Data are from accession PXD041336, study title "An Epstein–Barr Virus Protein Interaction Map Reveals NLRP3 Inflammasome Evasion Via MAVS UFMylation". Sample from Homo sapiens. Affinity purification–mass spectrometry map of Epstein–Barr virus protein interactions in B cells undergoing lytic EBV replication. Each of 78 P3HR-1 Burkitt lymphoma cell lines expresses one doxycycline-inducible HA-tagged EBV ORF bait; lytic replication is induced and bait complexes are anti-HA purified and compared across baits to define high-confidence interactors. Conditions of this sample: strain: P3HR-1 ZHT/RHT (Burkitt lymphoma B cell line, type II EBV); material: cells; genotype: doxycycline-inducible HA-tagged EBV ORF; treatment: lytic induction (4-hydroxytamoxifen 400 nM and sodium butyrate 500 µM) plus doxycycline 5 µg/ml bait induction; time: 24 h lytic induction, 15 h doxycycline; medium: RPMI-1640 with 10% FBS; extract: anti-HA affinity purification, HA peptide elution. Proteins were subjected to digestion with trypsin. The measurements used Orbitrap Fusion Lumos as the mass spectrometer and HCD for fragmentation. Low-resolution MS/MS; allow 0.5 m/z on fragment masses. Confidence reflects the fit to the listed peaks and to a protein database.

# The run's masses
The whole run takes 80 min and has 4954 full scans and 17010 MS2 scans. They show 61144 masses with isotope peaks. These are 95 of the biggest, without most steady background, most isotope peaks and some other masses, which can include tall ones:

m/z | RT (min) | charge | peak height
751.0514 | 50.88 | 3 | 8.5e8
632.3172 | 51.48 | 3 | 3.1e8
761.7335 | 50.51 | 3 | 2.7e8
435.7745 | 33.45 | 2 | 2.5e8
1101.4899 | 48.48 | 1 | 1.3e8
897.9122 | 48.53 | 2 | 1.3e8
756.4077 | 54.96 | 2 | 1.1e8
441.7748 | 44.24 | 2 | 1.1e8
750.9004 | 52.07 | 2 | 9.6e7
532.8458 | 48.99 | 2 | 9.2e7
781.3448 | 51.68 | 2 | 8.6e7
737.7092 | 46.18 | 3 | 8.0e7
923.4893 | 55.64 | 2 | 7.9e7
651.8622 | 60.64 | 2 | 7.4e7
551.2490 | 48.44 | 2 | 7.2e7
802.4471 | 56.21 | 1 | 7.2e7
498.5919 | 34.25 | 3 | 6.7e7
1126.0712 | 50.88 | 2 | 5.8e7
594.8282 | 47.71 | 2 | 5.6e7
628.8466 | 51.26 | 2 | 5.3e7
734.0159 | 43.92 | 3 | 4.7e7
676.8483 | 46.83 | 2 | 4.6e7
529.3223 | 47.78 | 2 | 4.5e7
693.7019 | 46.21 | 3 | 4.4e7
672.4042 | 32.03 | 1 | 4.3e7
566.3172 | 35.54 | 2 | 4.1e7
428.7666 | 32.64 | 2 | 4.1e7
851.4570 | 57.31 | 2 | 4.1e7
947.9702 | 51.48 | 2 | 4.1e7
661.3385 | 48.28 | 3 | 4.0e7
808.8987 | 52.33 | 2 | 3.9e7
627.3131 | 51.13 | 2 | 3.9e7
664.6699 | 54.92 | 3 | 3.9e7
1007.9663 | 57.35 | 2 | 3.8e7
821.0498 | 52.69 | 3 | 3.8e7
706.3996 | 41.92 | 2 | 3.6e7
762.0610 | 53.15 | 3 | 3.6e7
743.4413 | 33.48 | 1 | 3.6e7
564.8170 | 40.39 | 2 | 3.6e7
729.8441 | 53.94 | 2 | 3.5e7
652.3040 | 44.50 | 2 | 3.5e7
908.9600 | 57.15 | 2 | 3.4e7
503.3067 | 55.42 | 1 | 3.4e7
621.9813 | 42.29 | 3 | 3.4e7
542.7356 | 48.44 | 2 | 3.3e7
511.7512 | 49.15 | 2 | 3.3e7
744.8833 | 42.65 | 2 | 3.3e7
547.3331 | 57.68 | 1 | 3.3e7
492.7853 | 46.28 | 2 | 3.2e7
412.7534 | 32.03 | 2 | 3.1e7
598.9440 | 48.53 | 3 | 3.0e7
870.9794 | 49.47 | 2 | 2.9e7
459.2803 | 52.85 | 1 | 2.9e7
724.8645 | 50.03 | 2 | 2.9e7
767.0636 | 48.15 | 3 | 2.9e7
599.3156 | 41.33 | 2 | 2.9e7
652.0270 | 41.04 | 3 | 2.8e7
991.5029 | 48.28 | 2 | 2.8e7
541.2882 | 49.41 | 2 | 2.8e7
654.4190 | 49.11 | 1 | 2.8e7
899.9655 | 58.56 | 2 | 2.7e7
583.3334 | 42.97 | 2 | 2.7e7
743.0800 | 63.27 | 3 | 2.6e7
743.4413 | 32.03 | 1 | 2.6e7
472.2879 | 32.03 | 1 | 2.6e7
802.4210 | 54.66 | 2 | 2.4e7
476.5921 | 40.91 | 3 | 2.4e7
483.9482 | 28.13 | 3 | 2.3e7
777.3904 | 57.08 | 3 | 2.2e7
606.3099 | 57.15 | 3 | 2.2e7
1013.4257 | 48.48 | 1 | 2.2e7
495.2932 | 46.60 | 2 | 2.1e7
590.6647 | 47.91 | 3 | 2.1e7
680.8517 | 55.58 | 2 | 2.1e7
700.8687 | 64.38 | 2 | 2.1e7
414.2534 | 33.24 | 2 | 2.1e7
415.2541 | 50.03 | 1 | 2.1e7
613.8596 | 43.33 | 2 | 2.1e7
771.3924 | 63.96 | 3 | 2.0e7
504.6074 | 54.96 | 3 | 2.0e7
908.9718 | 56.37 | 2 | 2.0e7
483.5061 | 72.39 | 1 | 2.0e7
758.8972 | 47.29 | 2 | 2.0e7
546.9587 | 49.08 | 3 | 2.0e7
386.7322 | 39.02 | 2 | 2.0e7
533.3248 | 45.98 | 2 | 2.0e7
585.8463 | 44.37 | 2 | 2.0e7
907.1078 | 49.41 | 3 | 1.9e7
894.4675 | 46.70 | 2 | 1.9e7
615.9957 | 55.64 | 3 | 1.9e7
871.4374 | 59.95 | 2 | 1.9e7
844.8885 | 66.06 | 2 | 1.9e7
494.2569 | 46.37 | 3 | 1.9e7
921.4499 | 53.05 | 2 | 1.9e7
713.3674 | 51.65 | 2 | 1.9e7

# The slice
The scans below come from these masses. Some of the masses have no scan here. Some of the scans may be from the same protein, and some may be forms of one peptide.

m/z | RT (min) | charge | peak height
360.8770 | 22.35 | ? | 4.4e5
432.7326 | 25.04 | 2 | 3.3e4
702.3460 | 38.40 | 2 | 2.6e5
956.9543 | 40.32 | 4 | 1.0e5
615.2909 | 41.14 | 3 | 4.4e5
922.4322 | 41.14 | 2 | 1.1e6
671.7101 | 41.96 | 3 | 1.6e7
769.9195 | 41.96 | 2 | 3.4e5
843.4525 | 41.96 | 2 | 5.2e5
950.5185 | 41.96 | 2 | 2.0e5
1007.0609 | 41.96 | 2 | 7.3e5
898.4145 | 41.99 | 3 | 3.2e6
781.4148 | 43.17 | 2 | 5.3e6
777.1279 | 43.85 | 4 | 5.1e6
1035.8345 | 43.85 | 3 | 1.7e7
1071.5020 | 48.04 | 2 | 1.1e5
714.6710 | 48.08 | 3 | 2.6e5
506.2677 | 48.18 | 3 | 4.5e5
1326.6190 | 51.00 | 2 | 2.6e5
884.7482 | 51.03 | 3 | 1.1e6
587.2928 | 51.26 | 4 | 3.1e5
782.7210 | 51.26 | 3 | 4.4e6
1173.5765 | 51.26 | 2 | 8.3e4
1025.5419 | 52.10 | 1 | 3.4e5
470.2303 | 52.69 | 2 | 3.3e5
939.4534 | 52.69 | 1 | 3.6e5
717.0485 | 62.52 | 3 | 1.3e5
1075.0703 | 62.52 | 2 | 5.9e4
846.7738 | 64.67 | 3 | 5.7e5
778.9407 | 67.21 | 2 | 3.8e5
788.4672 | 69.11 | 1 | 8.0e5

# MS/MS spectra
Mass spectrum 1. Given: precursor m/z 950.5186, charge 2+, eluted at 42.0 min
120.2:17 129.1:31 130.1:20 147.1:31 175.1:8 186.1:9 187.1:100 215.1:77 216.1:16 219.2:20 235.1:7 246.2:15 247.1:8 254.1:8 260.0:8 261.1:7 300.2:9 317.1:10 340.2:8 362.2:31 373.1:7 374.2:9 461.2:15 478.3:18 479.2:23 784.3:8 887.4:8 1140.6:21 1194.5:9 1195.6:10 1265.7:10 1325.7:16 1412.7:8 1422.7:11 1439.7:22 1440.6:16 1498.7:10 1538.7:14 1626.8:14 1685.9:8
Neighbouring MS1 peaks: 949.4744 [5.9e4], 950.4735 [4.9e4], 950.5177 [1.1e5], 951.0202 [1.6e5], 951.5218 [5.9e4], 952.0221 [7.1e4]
Top hit: TLFVNGQPRPLESSQVK, 99%
Protein: Protein TFG (TFG, Q92734)
Explained peaks:
147.1 y1
246.2 y2
374.2 y3
887.4 y8
1140.6 y10
1325.7 y12
1538.7 y14
1685.9 y15
215.1 b2
362.2 b3
129.1 y1-H2O
187.1 a2
1195.6 a11
1498.7 a14
1626.8 a15
461.2 y4 or b4
1422.7 b13-NH3 or y13-NH3
1439.7 y13 or b13
120.2 imm(F)

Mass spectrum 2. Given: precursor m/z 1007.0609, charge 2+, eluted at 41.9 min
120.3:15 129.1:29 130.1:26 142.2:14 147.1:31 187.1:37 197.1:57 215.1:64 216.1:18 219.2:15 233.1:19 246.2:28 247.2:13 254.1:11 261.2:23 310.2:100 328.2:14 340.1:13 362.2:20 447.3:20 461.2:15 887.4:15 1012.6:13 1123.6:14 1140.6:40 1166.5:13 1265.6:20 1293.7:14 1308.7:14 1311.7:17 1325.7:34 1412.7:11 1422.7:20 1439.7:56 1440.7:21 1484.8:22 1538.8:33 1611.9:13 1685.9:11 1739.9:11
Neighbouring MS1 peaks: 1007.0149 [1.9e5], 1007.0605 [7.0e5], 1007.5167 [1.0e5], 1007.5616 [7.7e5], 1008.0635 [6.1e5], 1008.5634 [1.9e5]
Against scan 1, the neutral mass is about 113.08 Da heavier. The two peak together, so the shorter may have broken off the longer in the ion source. Shared peaks include scan 1's y1, y2, y8, y10, y12, y14 and y15. Shifted by that mass: scan 1's b2 to 328.2 (b3 here).
Top hit: LTLFVNGQPRPLESSQVK, 99%
Protein: Protein TFG (TFG, Q92734)
Explained peaks:
147.1 y1
246.2 y2
461.2 y4
887.4 y8
1140.6 y10
1325.7 y12
1439.7 y13
1538.8 y14
1685.9 y15
215.1 b2
328.2 b3
129.1 y1-H2O
1123.6 y10-NH3
1422.7 y13-NH3
197.1 b2-H2O
310.2 b3-H2O
187.1 a2
447.3 a4
1611.9 a15
1739.9 a16
1308.7 a12 or y12-NH3
1440.7 y13+i

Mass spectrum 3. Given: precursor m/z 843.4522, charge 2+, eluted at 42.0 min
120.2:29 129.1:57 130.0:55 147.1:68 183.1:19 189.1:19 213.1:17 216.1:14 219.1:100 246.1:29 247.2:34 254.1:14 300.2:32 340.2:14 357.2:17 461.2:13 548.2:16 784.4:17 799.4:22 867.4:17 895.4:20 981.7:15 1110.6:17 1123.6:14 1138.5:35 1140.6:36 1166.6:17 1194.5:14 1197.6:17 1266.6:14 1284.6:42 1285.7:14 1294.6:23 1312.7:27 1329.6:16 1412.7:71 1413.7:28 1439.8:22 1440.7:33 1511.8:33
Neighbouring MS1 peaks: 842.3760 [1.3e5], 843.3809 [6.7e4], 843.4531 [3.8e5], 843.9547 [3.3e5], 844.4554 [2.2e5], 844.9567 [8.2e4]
Relative to scan 1, the neutral mass is about 214.13 Da lighter. The two peak together, so the shorter may have broken off the longer in the ion source. The peaks in common include scan 1's y1, y2 and y10.
Top hit: FVNGQPRPLESSQVK, 99%
Protein: Protein TFG (TFG, Q92734)
Explained peaks:
147.1 y1
246.1 y2
461.2 y4
548.2 y5
1140.6 y10
1439.8 y13
247.2 b2
799.4 b7
1138.5 b10
1312.7 b12
1440.7 b13
129.1 y1-H2O
357.2 y3-NH3
1123.6 y10-NH3
1294.6 b12-H2O
219.1 a2
1110.6 a10
1197.6 a11

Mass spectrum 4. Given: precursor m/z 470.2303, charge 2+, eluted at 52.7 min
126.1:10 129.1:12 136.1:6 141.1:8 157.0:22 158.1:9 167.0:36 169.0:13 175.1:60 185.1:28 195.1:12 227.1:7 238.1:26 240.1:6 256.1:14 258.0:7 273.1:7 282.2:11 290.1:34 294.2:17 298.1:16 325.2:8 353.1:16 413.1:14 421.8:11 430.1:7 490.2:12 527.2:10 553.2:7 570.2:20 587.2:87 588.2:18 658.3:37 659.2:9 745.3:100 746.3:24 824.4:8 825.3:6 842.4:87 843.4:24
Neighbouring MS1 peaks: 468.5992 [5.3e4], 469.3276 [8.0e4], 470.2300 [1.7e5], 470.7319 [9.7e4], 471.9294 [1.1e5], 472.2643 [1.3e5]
Top hit: PPSAPAEDR, 99%
Protein: Protein TFG (TFG, Q92734)
Explained peaks:
175.1 y1
290.1 y2
490.2 y4
587.2 y5
294.2 y5(2+)
658.3 y6
745.3 y7
842.4 y8
421.8 y8(2+)
195.1 b2
282.2 b3
353.1 b4
157.0 y1-H2O
273.1 y2-NH3
570.2 y5-NH3
824.4 y8-H2O
167.0 a2
325.2 a4
588.2 y5+i
659.2 y6+i
746.3 y7+i
843.4 y8+i

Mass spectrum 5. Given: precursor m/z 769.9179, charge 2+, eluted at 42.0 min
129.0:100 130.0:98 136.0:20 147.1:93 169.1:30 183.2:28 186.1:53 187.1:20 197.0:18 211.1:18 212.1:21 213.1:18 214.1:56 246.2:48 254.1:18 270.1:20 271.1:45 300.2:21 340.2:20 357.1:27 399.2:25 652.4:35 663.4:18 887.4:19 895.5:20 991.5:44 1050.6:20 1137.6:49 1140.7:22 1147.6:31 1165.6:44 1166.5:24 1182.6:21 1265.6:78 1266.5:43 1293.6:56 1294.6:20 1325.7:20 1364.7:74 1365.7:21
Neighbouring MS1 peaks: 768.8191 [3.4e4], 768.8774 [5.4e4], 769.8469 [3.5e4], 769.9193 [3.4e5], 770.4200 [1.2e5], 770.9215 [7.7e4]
Compared with scan 3, the neutral mass is about 147.07 Da lighter. The two peak together, so the shorter may have broken off the longer in the ion source. The peaks in common include that scan's y1, y2 and y10. Moved by the same mass: scan 3's b7 to 652.4 (b6 here), b10 to 991.5 (b9 here), b12 to 1165.6 (b11 here), b13 to 1293.6 (b12 here).
Top hit: VNGQPRPLESSQVK, 99%
Protein: Protein TFG (TFG, Q92734)
Explained peaks:
147.1 y1
246.2 y2
887.4 y8
1140.7 y10
1325.7 y12
663.4 y12(2+)
214.1 b2
271.1 b3
399.2 b4
652.4 b6
991.5 b9
1165.6 b11
1293.6 b12
129.0 y1-H2O
357.1 y3-NH3
197.0 b2-NH3
254.1 b3-NH3
1147.6 b11-H2O
186.1 a2
1050.6 a10
1166.5 b11+i
1294.6 b12+i

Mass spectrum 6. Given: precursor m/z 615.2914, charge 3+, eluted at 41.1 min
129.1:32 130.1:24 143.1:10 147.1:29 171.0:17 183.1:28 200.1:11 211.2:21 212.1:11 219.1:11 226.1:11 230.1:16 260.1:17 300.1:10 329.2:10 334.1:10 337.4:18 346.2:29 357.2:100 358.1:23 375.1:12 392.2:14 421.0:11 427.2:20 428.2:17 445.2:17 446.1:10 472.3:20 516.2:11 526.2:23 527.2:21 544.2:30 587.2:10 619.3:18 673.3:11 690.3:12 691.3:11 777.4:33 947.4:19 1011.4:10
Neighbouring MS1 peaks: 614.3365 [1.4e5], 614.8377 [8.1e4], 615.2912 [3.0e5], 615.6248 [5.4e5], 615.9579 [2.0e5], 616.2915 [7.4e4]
Top hit: QSTQVM(+15.99)AASM(+15.99)SAFDPLK, 99%
Protein: Protein TFG (TFG, Q92734)
Explained peaks:
147.1 y1
260.1 y2
357.2 y3
472.3 y4
619.3 y5
690.3 y6
777.4 y7
1011.4 y9
445.2 b4
544.2 b5
129.1 y1-H2O
300.1 b3-NH3
427.2 b4-H2O
526.2 b5-H2O
673.3 b6-H2O or y6-NH3
358.1 y3+i

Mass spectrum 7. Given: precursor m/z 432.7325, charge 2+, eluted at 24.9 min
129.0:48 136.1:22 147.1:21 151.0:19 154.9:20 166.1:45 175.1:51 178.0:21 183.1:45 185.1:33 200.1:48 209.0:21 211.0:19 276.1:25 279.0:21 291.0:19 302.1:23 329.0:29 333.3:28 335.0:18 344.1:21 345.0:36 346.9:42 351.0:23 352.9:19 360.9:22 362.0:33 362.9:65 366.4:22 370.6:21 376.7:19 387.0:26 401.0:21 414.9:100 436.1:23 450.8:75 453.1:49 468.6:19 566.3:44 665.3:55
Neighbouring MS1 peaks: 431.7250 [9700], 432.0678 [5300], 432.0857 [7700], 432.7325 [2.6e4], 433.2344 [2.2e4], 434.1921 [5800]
Top hit: QAFLETR, 85%; alternatively none of these, 15%
Protein: Adenylate cyclase type 8 (ADCY8, P40145)
Explained peaks:
175.1 y1
276.1 y2
665.3 y5
333.3 y5(2+)
200.1 b2
183.1 b2-NH3

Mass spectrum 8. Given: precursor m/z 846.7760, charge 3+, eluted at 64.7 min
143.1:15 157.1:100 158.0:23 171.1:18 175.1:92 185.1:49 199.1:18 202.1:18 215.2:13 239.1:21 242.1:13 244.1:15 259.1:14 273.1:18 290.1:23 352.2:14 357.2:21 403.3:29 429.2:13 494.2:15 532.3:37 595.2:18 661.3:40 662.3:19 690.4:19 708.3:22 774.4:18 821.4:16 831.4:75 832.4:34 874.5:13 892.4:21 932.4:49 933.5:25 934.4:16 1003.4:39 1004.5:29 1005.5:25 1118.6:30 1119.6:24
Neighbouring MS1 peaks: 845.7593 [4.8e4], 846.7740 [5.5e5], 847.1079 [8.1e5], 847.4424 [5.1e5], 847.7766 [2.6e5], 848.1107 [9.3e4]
Top hit: ALLDQLHTLLSNTDATGLEEIDR, 99%
Protein: Nuclear receptor coactivator 3 (NCOA3, Q9Y6Q9)
Explained peaks:
175.1 y1
290.1 y2
403.3 y3
202.1 y3(2+)
532.3 y4
661.3 y5
831.4 y7
932.4 y8
1003.4 y9
1118.6 y10
185.1 b2
892.4 b8
273.1 y2-NH3
157.1 a2 or y1-H2O
774.4 y6 or b7-NH3
662.3 y5+i
832.4 y7+i
933.5 y8+i
1004.5 y9+i
1119.6 y10+i

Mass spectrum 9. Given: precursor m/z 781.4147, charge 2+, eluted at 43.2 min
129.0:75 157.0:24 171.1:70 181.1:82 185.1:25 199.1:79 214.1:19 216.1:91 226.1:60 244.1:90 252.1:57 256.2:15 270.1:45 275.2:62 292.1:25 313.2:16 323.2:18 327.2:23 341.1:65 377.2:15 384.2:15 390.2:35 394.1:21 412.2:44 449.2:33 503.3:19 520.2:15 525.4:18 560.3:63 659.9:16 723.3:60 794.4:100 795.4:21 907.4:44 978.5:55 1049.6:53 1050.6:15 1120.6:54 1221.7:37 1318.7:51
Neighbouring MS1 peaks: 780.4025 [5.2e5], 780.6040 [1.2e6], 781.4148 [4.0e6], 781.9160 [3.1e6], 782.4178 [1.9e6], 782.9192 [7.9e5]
Top hit: QPPEADSLSKPAPPK, 85%; alternatively none of these, 15%
Protein: Protein piccolo (PCLO, Q9Y6V0)
Explained peaks:
244.1 y2
341.1 y3
412.2 y4
520.2 y10(2+)
226.1 b2
323.2 b3
1221.7 b12
1318.7 b13
129.0 y1-H2O
394.1 y4-H2O
907.4 b9-H2O
659.9 b13(2+) or y13-H2O(2+)

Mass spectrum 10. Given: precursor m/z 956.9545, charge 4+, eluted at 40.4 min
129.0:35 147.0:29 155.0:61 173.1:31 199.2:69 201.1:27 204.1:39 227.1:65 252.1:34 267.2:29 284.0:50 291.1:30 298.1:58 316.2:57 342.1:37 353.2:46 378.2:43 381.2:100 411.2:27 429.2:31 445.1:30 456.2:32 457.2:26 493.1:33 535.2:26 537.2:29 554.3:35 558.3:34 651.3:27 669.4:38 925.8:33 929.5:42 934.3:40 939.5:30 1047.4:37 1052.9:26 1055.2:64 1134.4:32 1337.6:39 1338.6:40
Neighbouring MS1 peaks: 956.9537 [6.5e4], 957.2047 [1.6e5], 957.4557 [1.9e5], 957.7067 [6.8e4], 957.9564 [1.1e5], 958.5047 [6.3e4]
Top hit: LLDSLEPPGEPGPSTNIPENDTVDGREEKSASDSSGK, 90%
Protein: Protein TFG (TFG, Q92734)
Explained peaks:
147.0 y1
204.1 y2
291.1 y3
378.2 y4
493.1 y5
651.3 y7
1337.6 y13
669.4 y13(2+)
925.8 y27(3+)
227.1 b2
342.1 b3
429.2 b4
129.0 y1-H2O
411.2 b4-H2O
199.2 a2

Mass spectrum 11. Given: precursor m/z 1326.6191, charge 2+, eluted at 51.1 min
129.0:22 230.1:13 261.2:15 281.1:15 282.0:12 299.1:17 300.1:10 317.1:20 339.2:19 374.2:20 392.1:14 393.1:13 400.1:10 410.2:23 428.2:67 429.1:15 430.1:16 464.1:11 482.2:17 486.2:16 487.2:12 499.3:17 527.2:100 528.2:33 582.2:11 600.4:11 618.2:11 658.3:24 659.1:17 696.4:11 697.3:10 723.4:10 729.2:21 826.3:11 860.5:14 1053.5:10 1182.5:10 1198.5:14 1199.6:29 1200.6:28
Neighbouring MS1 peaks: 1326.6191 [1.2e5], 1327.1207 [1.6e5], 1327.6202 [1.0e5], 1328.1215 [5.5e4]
Top hit: (-17.03)-QSTQVMAASM(+15.99)SAFDPLKNQDEINK, 85%; alternatively none of these, 15%
Protein: Protein TFG (TFG, Q92734)
Explained peaks:
261.2 y2
374.2 y3
618.2 y5
860.5 y7
1198.5 y10
300.1 b3
428.2 b4
527.2 b5
658.3 b6
729.2 b7
129.0 y1-H2O
486.2 y4-NH3
600.4 y5-H2O
410.2 b4-H2O
400.1 a4
499.3 a5
429.1 b4+i
528.2 b5+i

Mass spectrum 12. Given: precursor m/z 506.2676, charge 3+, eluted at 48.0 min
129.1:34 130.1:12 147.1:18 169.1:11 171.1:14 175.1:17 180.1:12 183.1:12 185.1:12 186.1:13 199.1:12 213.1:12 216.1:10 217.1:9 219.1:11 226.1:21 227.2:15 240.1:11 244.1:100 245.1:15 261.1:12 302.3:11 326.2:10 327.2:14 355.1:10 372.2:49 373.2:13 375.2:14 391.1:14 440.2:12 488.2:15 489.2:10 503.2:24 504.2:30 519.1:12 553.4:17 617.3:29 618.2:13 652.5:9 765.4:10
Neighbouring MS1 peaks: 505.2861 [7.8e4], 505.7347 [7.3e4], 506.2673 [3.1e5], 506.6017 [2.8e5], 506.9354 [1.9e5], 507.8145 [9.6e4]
Top hit: AAAAQPIGHPDALER, 65%; alternatively SLTLDSWEPELVK, 10%; alternatively none of these, 25%
The fragments do not clearly separate these candidates.
Protein: POLG alternative reading frame (POLGARF, A0A3B3IS91), if the peptide is right
Explained peaks for the leading candidate:
175.1 y1
488.2 y4
302.3 y5(2+)
504.2 y9(2+)
617.3 y11(2+)
652.5 y12(2+)
186.1 a3

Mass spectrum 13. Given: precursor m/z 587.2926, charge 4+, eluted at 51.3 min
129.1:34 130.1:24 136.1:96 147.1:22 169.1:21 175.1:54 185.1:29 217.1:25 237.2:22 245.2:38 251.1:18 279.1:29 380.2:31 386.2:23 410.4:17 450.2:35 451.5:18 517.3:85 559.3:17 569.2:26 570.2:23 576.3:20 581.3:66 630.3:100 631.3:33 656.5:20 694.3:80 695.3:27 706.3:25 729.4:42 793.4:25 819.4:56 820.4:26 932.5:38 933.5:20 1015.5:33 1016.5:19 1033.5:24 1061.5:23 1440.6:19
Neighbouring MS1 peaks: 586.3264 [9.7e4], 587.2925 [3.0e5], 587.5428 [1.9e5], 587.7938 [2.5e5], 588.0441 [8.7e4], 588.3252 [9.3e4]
Top hit: IPIHNEDITYDELVLMM(+15.99)QR, 95%; alternatively IPIHNEDITYDELVLM(+15.99)MQR, 5%
Localization is not certain.
Protein: Protein TFG (TFG, Q92734)
Explained peaks for the leading candidate:
175.1 y1
450.2 y3
581.3 y4
694.3 y5
793.4 y6
819.4 b7
410.4 b7(2+)
932.5 b8
1033.5 b9
517.3 b9(2+)
656.5 b11(2+)
1440.6 b12
1015.5 b9-H2O
136.1 imm(Y)
695.3 y5+i
820.4 b7+i
933.5 b8+i
1016.5 b9-H2O+i

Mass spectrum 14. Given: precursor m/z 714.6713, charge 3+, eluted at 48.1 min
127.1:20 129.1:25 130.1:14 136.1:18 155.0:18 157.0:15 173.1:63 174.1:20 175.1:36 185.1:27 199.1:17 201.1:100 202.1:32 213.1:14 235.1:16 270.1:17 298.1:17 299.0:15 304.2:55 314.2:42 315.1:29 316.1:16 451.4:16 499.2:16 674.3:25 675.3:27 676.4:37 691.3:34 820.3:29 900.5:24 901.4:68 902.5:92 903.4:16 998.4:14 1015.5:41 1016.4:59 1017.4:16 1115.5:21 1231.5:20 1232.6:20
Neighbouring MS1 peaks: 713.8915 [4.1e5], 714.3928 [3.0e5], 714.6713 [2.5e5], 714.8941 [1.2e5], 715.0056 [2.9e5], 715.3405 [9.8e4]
Top hit: NSLDDLVGPPSNLEGQSDER, 90%
Protein: Nuclear receptor coactivator 3 (NCOA3, Q9Y6Q9)
Explained peaks:
175.1 y1
304.2 y2
691.3 y6
820.3 y7
1231.5 y11
157.0 y1-H2O
674.3 y6-NH3
298.1 b3-NH3

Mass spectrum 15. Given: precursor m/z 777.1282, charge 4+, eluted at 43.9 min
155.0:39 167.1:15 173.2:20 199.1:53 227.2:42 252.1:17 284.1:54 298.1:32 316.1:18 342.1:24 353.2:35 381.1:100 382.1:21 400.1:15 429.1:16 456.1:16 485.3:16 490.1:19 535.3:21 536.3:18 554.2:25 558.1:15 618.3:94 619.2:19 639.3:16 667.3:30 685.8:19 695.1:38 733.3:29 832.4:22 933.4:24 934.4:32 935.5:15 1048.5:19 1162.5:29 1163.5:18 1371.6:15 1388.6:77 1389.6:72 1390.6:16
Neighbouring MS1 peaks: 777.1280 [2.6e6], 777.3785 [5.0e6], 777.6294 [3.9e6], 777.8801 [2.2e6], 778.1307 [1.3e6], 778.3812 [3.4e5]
Compared with scan 10, the neutral mass is about 719.31 Da lighter. The peaks in common include that scan's b2, b3 and b4. Shifted by that mass: that scan's y13 to 618.3 (y5 here).
Top hit: LLDSLEPPGEPGPSTNIPENDTVDGREEK, 90%
Protein: Protein TFG (TFG, Q92734)
Explained peaks:
618.3 y5
733.3 y6
832.4 y7
933.4 y8
1048.5 y9
1162.5 y10
1388.6 y12
227.2 b2
342.1 b3
429.1 b4
199.1 a2
685.8 y19(3+) or y12-H2O(2+)
695.1 b14(2+) or y12(2+)
1371.6 y12-NH3 or b14-H2O
619.2 y5+i
1163.5 y10+i

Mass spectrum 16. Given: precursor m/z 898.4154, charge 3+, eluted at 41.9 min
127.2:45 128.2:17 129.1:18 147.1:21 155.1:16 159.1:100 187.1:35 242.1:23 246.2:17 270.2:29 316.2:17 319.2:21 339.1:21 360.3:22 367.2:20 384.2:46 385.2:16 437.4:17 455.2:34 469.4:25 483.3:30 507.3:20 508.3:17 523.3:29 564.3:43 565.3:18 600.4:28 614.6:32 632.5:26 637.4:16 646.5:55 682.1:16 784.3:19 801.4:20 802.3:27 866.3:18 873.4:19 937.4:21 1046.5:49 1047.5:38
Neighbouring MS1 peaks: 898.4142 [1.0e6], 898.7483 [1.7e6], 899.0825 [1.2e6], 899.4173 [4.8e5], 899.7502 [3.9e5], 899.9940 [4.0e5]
Top hit: unidentified

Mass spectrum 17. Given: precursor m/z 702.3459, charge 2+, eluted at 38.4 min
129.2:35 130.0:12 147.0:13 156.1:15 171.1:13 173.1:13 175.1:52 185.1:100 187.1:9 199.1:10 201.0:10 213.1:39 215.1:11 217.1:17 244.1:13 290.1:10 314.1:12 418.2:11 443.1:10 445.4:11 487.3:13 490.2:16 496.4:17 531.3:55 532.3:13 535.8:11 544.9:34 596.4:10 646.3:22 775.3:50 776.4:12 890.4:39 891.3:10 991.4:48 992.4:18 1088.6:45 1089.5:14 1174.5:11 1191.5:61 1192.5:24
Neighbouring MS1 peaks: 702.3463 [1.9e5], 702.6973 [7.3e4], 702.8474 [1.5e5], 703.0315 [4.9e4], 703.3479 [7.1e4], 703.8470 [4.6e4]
Top hit: MPSSENEKAVSPK, 98%
Protein: Intersectin-2 (ITSN2, Q9NZM3)
Explained peaks:
147.0 y1
244.1 y2
1088.6 y10
544.9 y10(2+)
646.3 b6
775.3 b7
129.2 y1-H2O
314.1 y3-NH3
201.0 a2
776.4 b7+i
1089.5 y10+i

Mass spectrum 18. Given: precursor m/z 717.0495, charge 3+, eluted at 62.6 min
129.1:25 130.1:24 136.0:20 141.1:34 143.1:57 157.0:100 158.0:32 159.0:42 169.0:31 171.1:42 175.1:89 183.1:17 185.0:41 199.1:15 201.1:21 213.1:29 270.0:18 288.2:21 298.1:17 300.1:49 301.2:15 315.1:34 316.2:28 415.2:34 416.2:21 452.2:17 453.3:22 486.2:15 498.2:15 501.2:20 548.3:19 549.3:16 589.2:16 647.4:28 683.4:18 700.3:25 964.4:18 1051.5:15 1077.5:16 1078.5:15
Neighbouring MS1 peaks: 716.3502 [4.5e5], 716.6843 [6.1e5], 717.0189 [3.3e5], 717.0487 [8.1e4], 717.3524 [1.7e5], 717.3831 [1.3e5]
Top hit: AVEVPAFASSLNSNDVFLLR, 90%
Protein: Advillin (AVIL, O75366)
Explained peaks:
175.1 y1
288.2 y2
201.1 y3(2+)
548.3 y4
647.4 y5
1077.5 y9
171.1 b2
300.1 b3
157.0 y1-H2O
143.1 a2

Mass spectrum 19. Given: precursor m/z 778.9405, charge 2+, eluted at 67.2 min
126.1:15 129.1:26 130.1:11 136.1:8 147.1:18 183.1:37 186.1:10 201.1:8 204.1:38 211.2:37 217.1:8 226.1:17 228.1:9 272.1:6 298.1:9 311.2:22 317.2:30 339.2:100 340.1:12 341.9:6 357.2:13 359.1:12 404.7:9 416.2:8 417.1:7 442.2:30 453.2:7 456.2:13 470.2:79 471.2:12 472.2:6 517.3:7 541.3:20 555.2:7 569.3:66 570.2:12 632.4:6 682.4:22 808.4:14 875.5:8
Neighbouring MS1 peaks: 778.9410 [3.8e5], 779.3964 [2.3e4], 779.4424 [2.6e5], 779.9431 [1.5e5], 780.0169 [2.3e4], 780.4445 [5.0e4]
Top hit: QPITEAEMLKGVIK, 60%; alternatively none of these, 40%
Protein: Putative MAGE domain-containing protein MAGEA13P (MAGEA13P, A6NCF6), if the peptide is right
Explained peaks:
147.1 y1
359.1 y3
416.2 y4
226.1 b2
339.2 b3
569.3 b5
129.1 y1-H2O
311.2 a3
541.3 a5
570.2 b5+i

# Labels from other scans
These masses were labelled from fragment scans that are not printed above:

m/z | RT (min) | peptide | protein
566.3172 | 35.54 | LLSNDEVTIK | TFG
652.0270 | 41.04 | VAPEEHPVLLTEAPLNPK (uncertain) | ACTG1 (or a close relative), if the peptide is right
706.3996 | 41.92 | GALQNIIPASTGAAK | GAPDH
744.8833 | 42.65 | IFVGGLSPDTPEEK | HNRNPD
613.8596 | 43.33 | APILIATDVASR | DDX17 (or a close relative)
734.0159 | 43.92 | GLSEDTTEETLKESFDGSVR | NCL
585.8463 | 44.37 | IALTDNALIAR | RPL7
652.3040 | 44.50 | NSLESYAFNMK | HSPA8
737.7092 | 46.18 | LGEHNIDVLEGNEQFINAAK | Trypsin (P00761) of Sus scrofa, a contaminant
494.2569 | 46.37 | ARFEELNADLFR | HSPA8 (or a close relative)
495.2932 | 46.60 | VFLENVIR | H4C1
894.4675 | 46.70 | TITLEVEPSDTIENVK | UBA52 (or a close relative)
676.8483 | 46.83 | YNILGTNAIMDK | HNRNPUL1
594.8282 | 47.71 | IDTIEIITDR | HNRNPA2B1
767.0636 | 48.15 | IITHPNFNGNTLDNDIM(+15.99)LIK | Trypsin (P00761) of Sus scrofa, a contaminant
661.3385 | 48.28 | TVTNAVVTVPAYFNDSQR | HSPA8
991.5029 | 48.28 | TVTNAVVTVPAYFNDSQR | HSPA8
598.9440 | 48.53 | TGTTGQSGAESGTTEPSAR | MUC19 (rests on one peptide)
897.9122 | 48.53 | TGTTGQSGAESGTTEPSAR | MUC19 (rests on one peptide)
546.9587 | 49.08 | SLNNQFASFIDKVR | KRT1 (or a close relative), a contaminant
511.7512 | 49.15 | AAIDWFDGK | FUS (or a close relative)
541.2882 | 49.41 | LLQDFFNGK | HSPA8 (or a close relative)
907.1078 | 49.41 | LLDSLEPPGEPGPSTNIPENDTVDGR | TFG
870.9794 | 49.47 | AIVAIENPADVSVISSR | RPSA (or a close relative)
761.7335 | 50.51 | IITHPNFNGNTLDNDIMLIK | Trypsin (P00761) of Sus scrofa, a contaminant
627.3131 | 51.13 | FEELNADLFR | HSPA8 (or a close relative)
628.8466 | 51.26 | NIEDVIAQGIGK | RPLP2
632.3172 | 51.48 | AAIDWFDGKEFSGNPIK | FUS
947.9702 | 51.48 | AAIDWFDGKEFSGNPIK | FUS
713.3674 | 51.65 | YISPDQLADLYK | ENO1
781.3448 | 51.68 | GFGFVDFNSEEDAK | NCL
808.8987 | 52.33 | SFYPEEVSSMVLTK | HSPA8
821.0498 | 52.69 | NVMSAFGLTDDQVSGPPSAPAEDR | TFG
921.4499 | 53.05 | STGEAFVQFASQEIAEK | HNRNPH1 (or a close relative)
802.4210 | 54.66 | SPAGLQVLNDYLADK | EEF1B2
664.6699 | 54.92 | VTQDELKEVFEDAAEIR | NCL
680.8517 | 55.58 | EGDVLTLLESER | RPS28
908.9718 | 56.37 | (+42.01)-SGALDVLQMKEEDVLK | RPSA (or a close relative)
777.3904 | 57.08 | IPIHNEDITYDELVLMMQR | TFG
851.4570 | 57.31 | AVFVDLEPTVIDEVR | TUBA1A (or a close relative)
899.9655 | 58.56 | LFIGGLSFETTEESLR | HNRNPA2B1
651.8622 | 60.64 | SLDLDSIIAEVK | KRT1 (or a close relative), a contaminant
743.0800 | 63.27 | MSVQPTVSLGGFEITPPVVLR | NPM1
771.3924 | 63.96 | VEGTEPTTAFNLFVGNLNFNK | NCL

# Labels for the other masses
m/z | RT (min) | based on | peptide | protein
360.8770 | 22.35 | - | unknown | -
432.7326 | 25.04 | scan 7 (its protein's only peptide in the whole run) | QAFLETR | ADCY8 (rests on one peptide)
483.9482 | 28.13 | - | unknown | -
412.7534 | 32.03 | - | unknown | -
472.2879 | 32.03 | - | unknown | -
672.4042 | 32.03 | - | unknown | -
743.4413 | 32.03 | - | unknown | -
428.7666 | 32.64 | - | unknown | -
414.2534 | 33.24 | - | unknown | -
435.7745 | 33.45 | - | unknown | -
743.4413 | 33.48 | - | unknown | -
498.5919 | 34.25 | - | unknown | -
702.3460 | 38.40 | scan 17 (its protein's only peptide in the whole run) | MPSSENEKAVSPK | ITSN2 (rests on one peptide)
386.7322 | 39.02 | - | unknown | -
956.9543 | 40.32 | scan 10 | LLDSLEPPGEPGPSTNIPENDTVDGREEKSASDSSGK | TFG
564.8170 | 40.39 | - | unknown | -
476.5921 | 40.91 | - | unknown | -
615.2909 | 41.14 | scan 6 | QSTQVM(+15.99)AASM(+15.99)SAFDPLK | TFG
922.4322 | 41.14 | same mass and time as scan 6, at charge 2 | QSTQVM(+15.99)AASM(+15.99)SAFDPLK | TFG
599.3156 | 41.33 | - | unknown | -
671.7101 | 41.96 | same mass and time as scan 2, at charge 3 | LTLFVNGQPRPLESSQVK | TFG
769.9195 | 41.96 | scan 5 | VNGQPRPLESSQVK | TFG
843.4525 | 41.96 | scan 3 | FVNGQPRPLESSQVK | TFG
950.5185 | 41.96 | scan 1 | TLFVNGQPRPLESSQVK | TFG
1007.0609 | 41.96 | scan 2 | LTLFVNGQPRPLESSQVK | TFG
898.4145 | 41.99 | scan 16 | unknown | -
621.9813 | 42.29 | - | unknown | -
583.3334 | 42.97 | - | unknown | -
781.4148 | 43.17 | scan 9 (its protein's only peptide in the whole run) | QPPEADSLSKPAPPK | PCLO (rests on one peptide)
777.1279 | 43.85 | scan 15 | LLDSLEPPGEPGPSTNIPENDTVDGREEK | TFG
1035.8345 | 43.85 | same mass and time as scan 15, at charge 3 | LLDSLEPPGEPGPSTNIPENDTVDGREEK | TFG
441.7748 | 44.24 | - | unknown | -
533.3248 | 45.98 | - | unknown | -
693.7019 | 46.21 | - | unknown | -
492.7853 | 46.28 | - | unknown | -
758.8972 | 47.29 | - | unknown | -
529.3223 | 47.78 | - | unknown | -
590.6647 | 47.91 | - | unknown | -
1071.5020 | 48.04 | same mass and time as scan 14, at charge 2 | NSLDDLVGPPSNLEGQSDER | NCOA3
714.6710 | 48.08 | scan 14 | NSLDDLVGPPSNLEGQSDER | NCOA3
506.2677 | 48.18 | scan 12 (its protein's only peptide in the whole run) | AAAAQPIGHPDALER (uncertain) | POLGARF, if the peptide is right (rests on one peptide)
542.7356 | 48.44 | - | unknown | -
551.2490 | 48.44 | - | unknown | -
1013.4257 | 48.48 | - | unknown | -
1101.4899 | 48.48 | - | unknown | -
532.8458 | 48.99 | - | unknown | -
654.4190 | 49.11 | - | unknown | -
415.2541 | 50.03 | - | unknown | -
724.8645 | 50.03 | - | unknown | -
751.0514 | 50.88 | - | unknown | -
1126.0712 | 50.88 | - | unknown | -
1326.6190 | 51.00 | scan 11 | (-17.03)-QSTQVMAASM(+15.99)SAFDPLKNQDEINK | TFG
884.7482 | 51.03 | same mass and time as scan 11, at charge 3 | (-17.03)-QSTQVMAASM(+15.99)SAFDPLKNQDEINK | TFG
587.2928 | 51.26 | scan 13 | IPIHNEDITYDELVLMM(+15.99)QR (site uncertain) | TFG
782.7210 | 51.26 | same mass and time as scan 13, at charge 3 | IPIHNEDITYDELVLMM(+15.99)QR (site uncertain) | TFG
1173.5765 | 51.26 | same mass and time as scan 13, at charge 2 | IPIHNEDITYDELVLMM(+15.99)QR (site uncertain) | TFG
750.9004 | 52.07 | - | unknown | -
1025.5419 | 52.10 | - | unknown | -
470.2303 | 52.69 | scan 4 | PPSAPAEDR | TFG
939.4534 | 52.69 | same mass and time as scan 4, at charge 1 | PPSAPAEDR | TFG
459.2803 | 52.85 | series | likely a PEG-type polymer or detergent, in a series with steps of C2H4O | -
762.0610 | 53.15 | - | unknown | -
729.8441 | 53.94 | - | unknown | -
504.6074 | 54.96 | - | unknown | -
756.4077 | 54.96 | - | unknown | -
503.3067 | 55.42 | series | likely a PEG-type polymer or detergent, in a series with steps of C2H4O | -
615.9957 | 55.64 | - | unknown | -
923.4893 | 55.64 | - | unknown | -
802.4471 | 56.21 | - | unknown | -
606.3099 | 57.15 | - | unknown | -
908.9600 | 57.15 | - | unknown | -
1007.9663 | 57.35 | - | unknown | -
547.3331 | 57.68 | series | likely a PEG-type polymer or detergent, in a series with steps of C2H4O | -
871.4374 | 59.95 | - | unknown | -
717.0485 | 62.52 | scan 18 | AVEVPAFASSLNSNDVFLLR | AVIL
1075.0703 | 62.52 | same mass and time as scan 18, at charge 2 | AVEVPAFASSLNSNDVFLLR | AVIL
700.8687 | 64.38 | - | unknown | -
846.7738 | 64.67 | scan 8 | ALLDQLHTLLSNTDATGLEEIDR | NCOA3
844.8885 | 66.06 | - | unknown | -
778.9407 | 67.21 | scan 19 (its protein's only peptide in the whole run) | QPITEAEMLKGVIK (uncertain) | MAGEA13P, if the peptide is right (rests on one peptide)
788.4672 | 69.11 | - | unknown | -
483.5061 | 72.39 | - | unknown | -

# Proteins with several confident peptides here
- Scans 1, 2, 3, 4, 5, 6, 10, 11, 13 and 15: 10 peptides of Protein TFG (TFG, Q92734). These scans cover residues 24-42, 86-103, 119-179 and 195-203 of its 400 residues.
- Scans 8 and 14: 2 peptides of Nuclear receptor coactivator 3 (NCOA3, Q9Y6Q9). These scans cover residues 1032-1074 of its 1424 residues.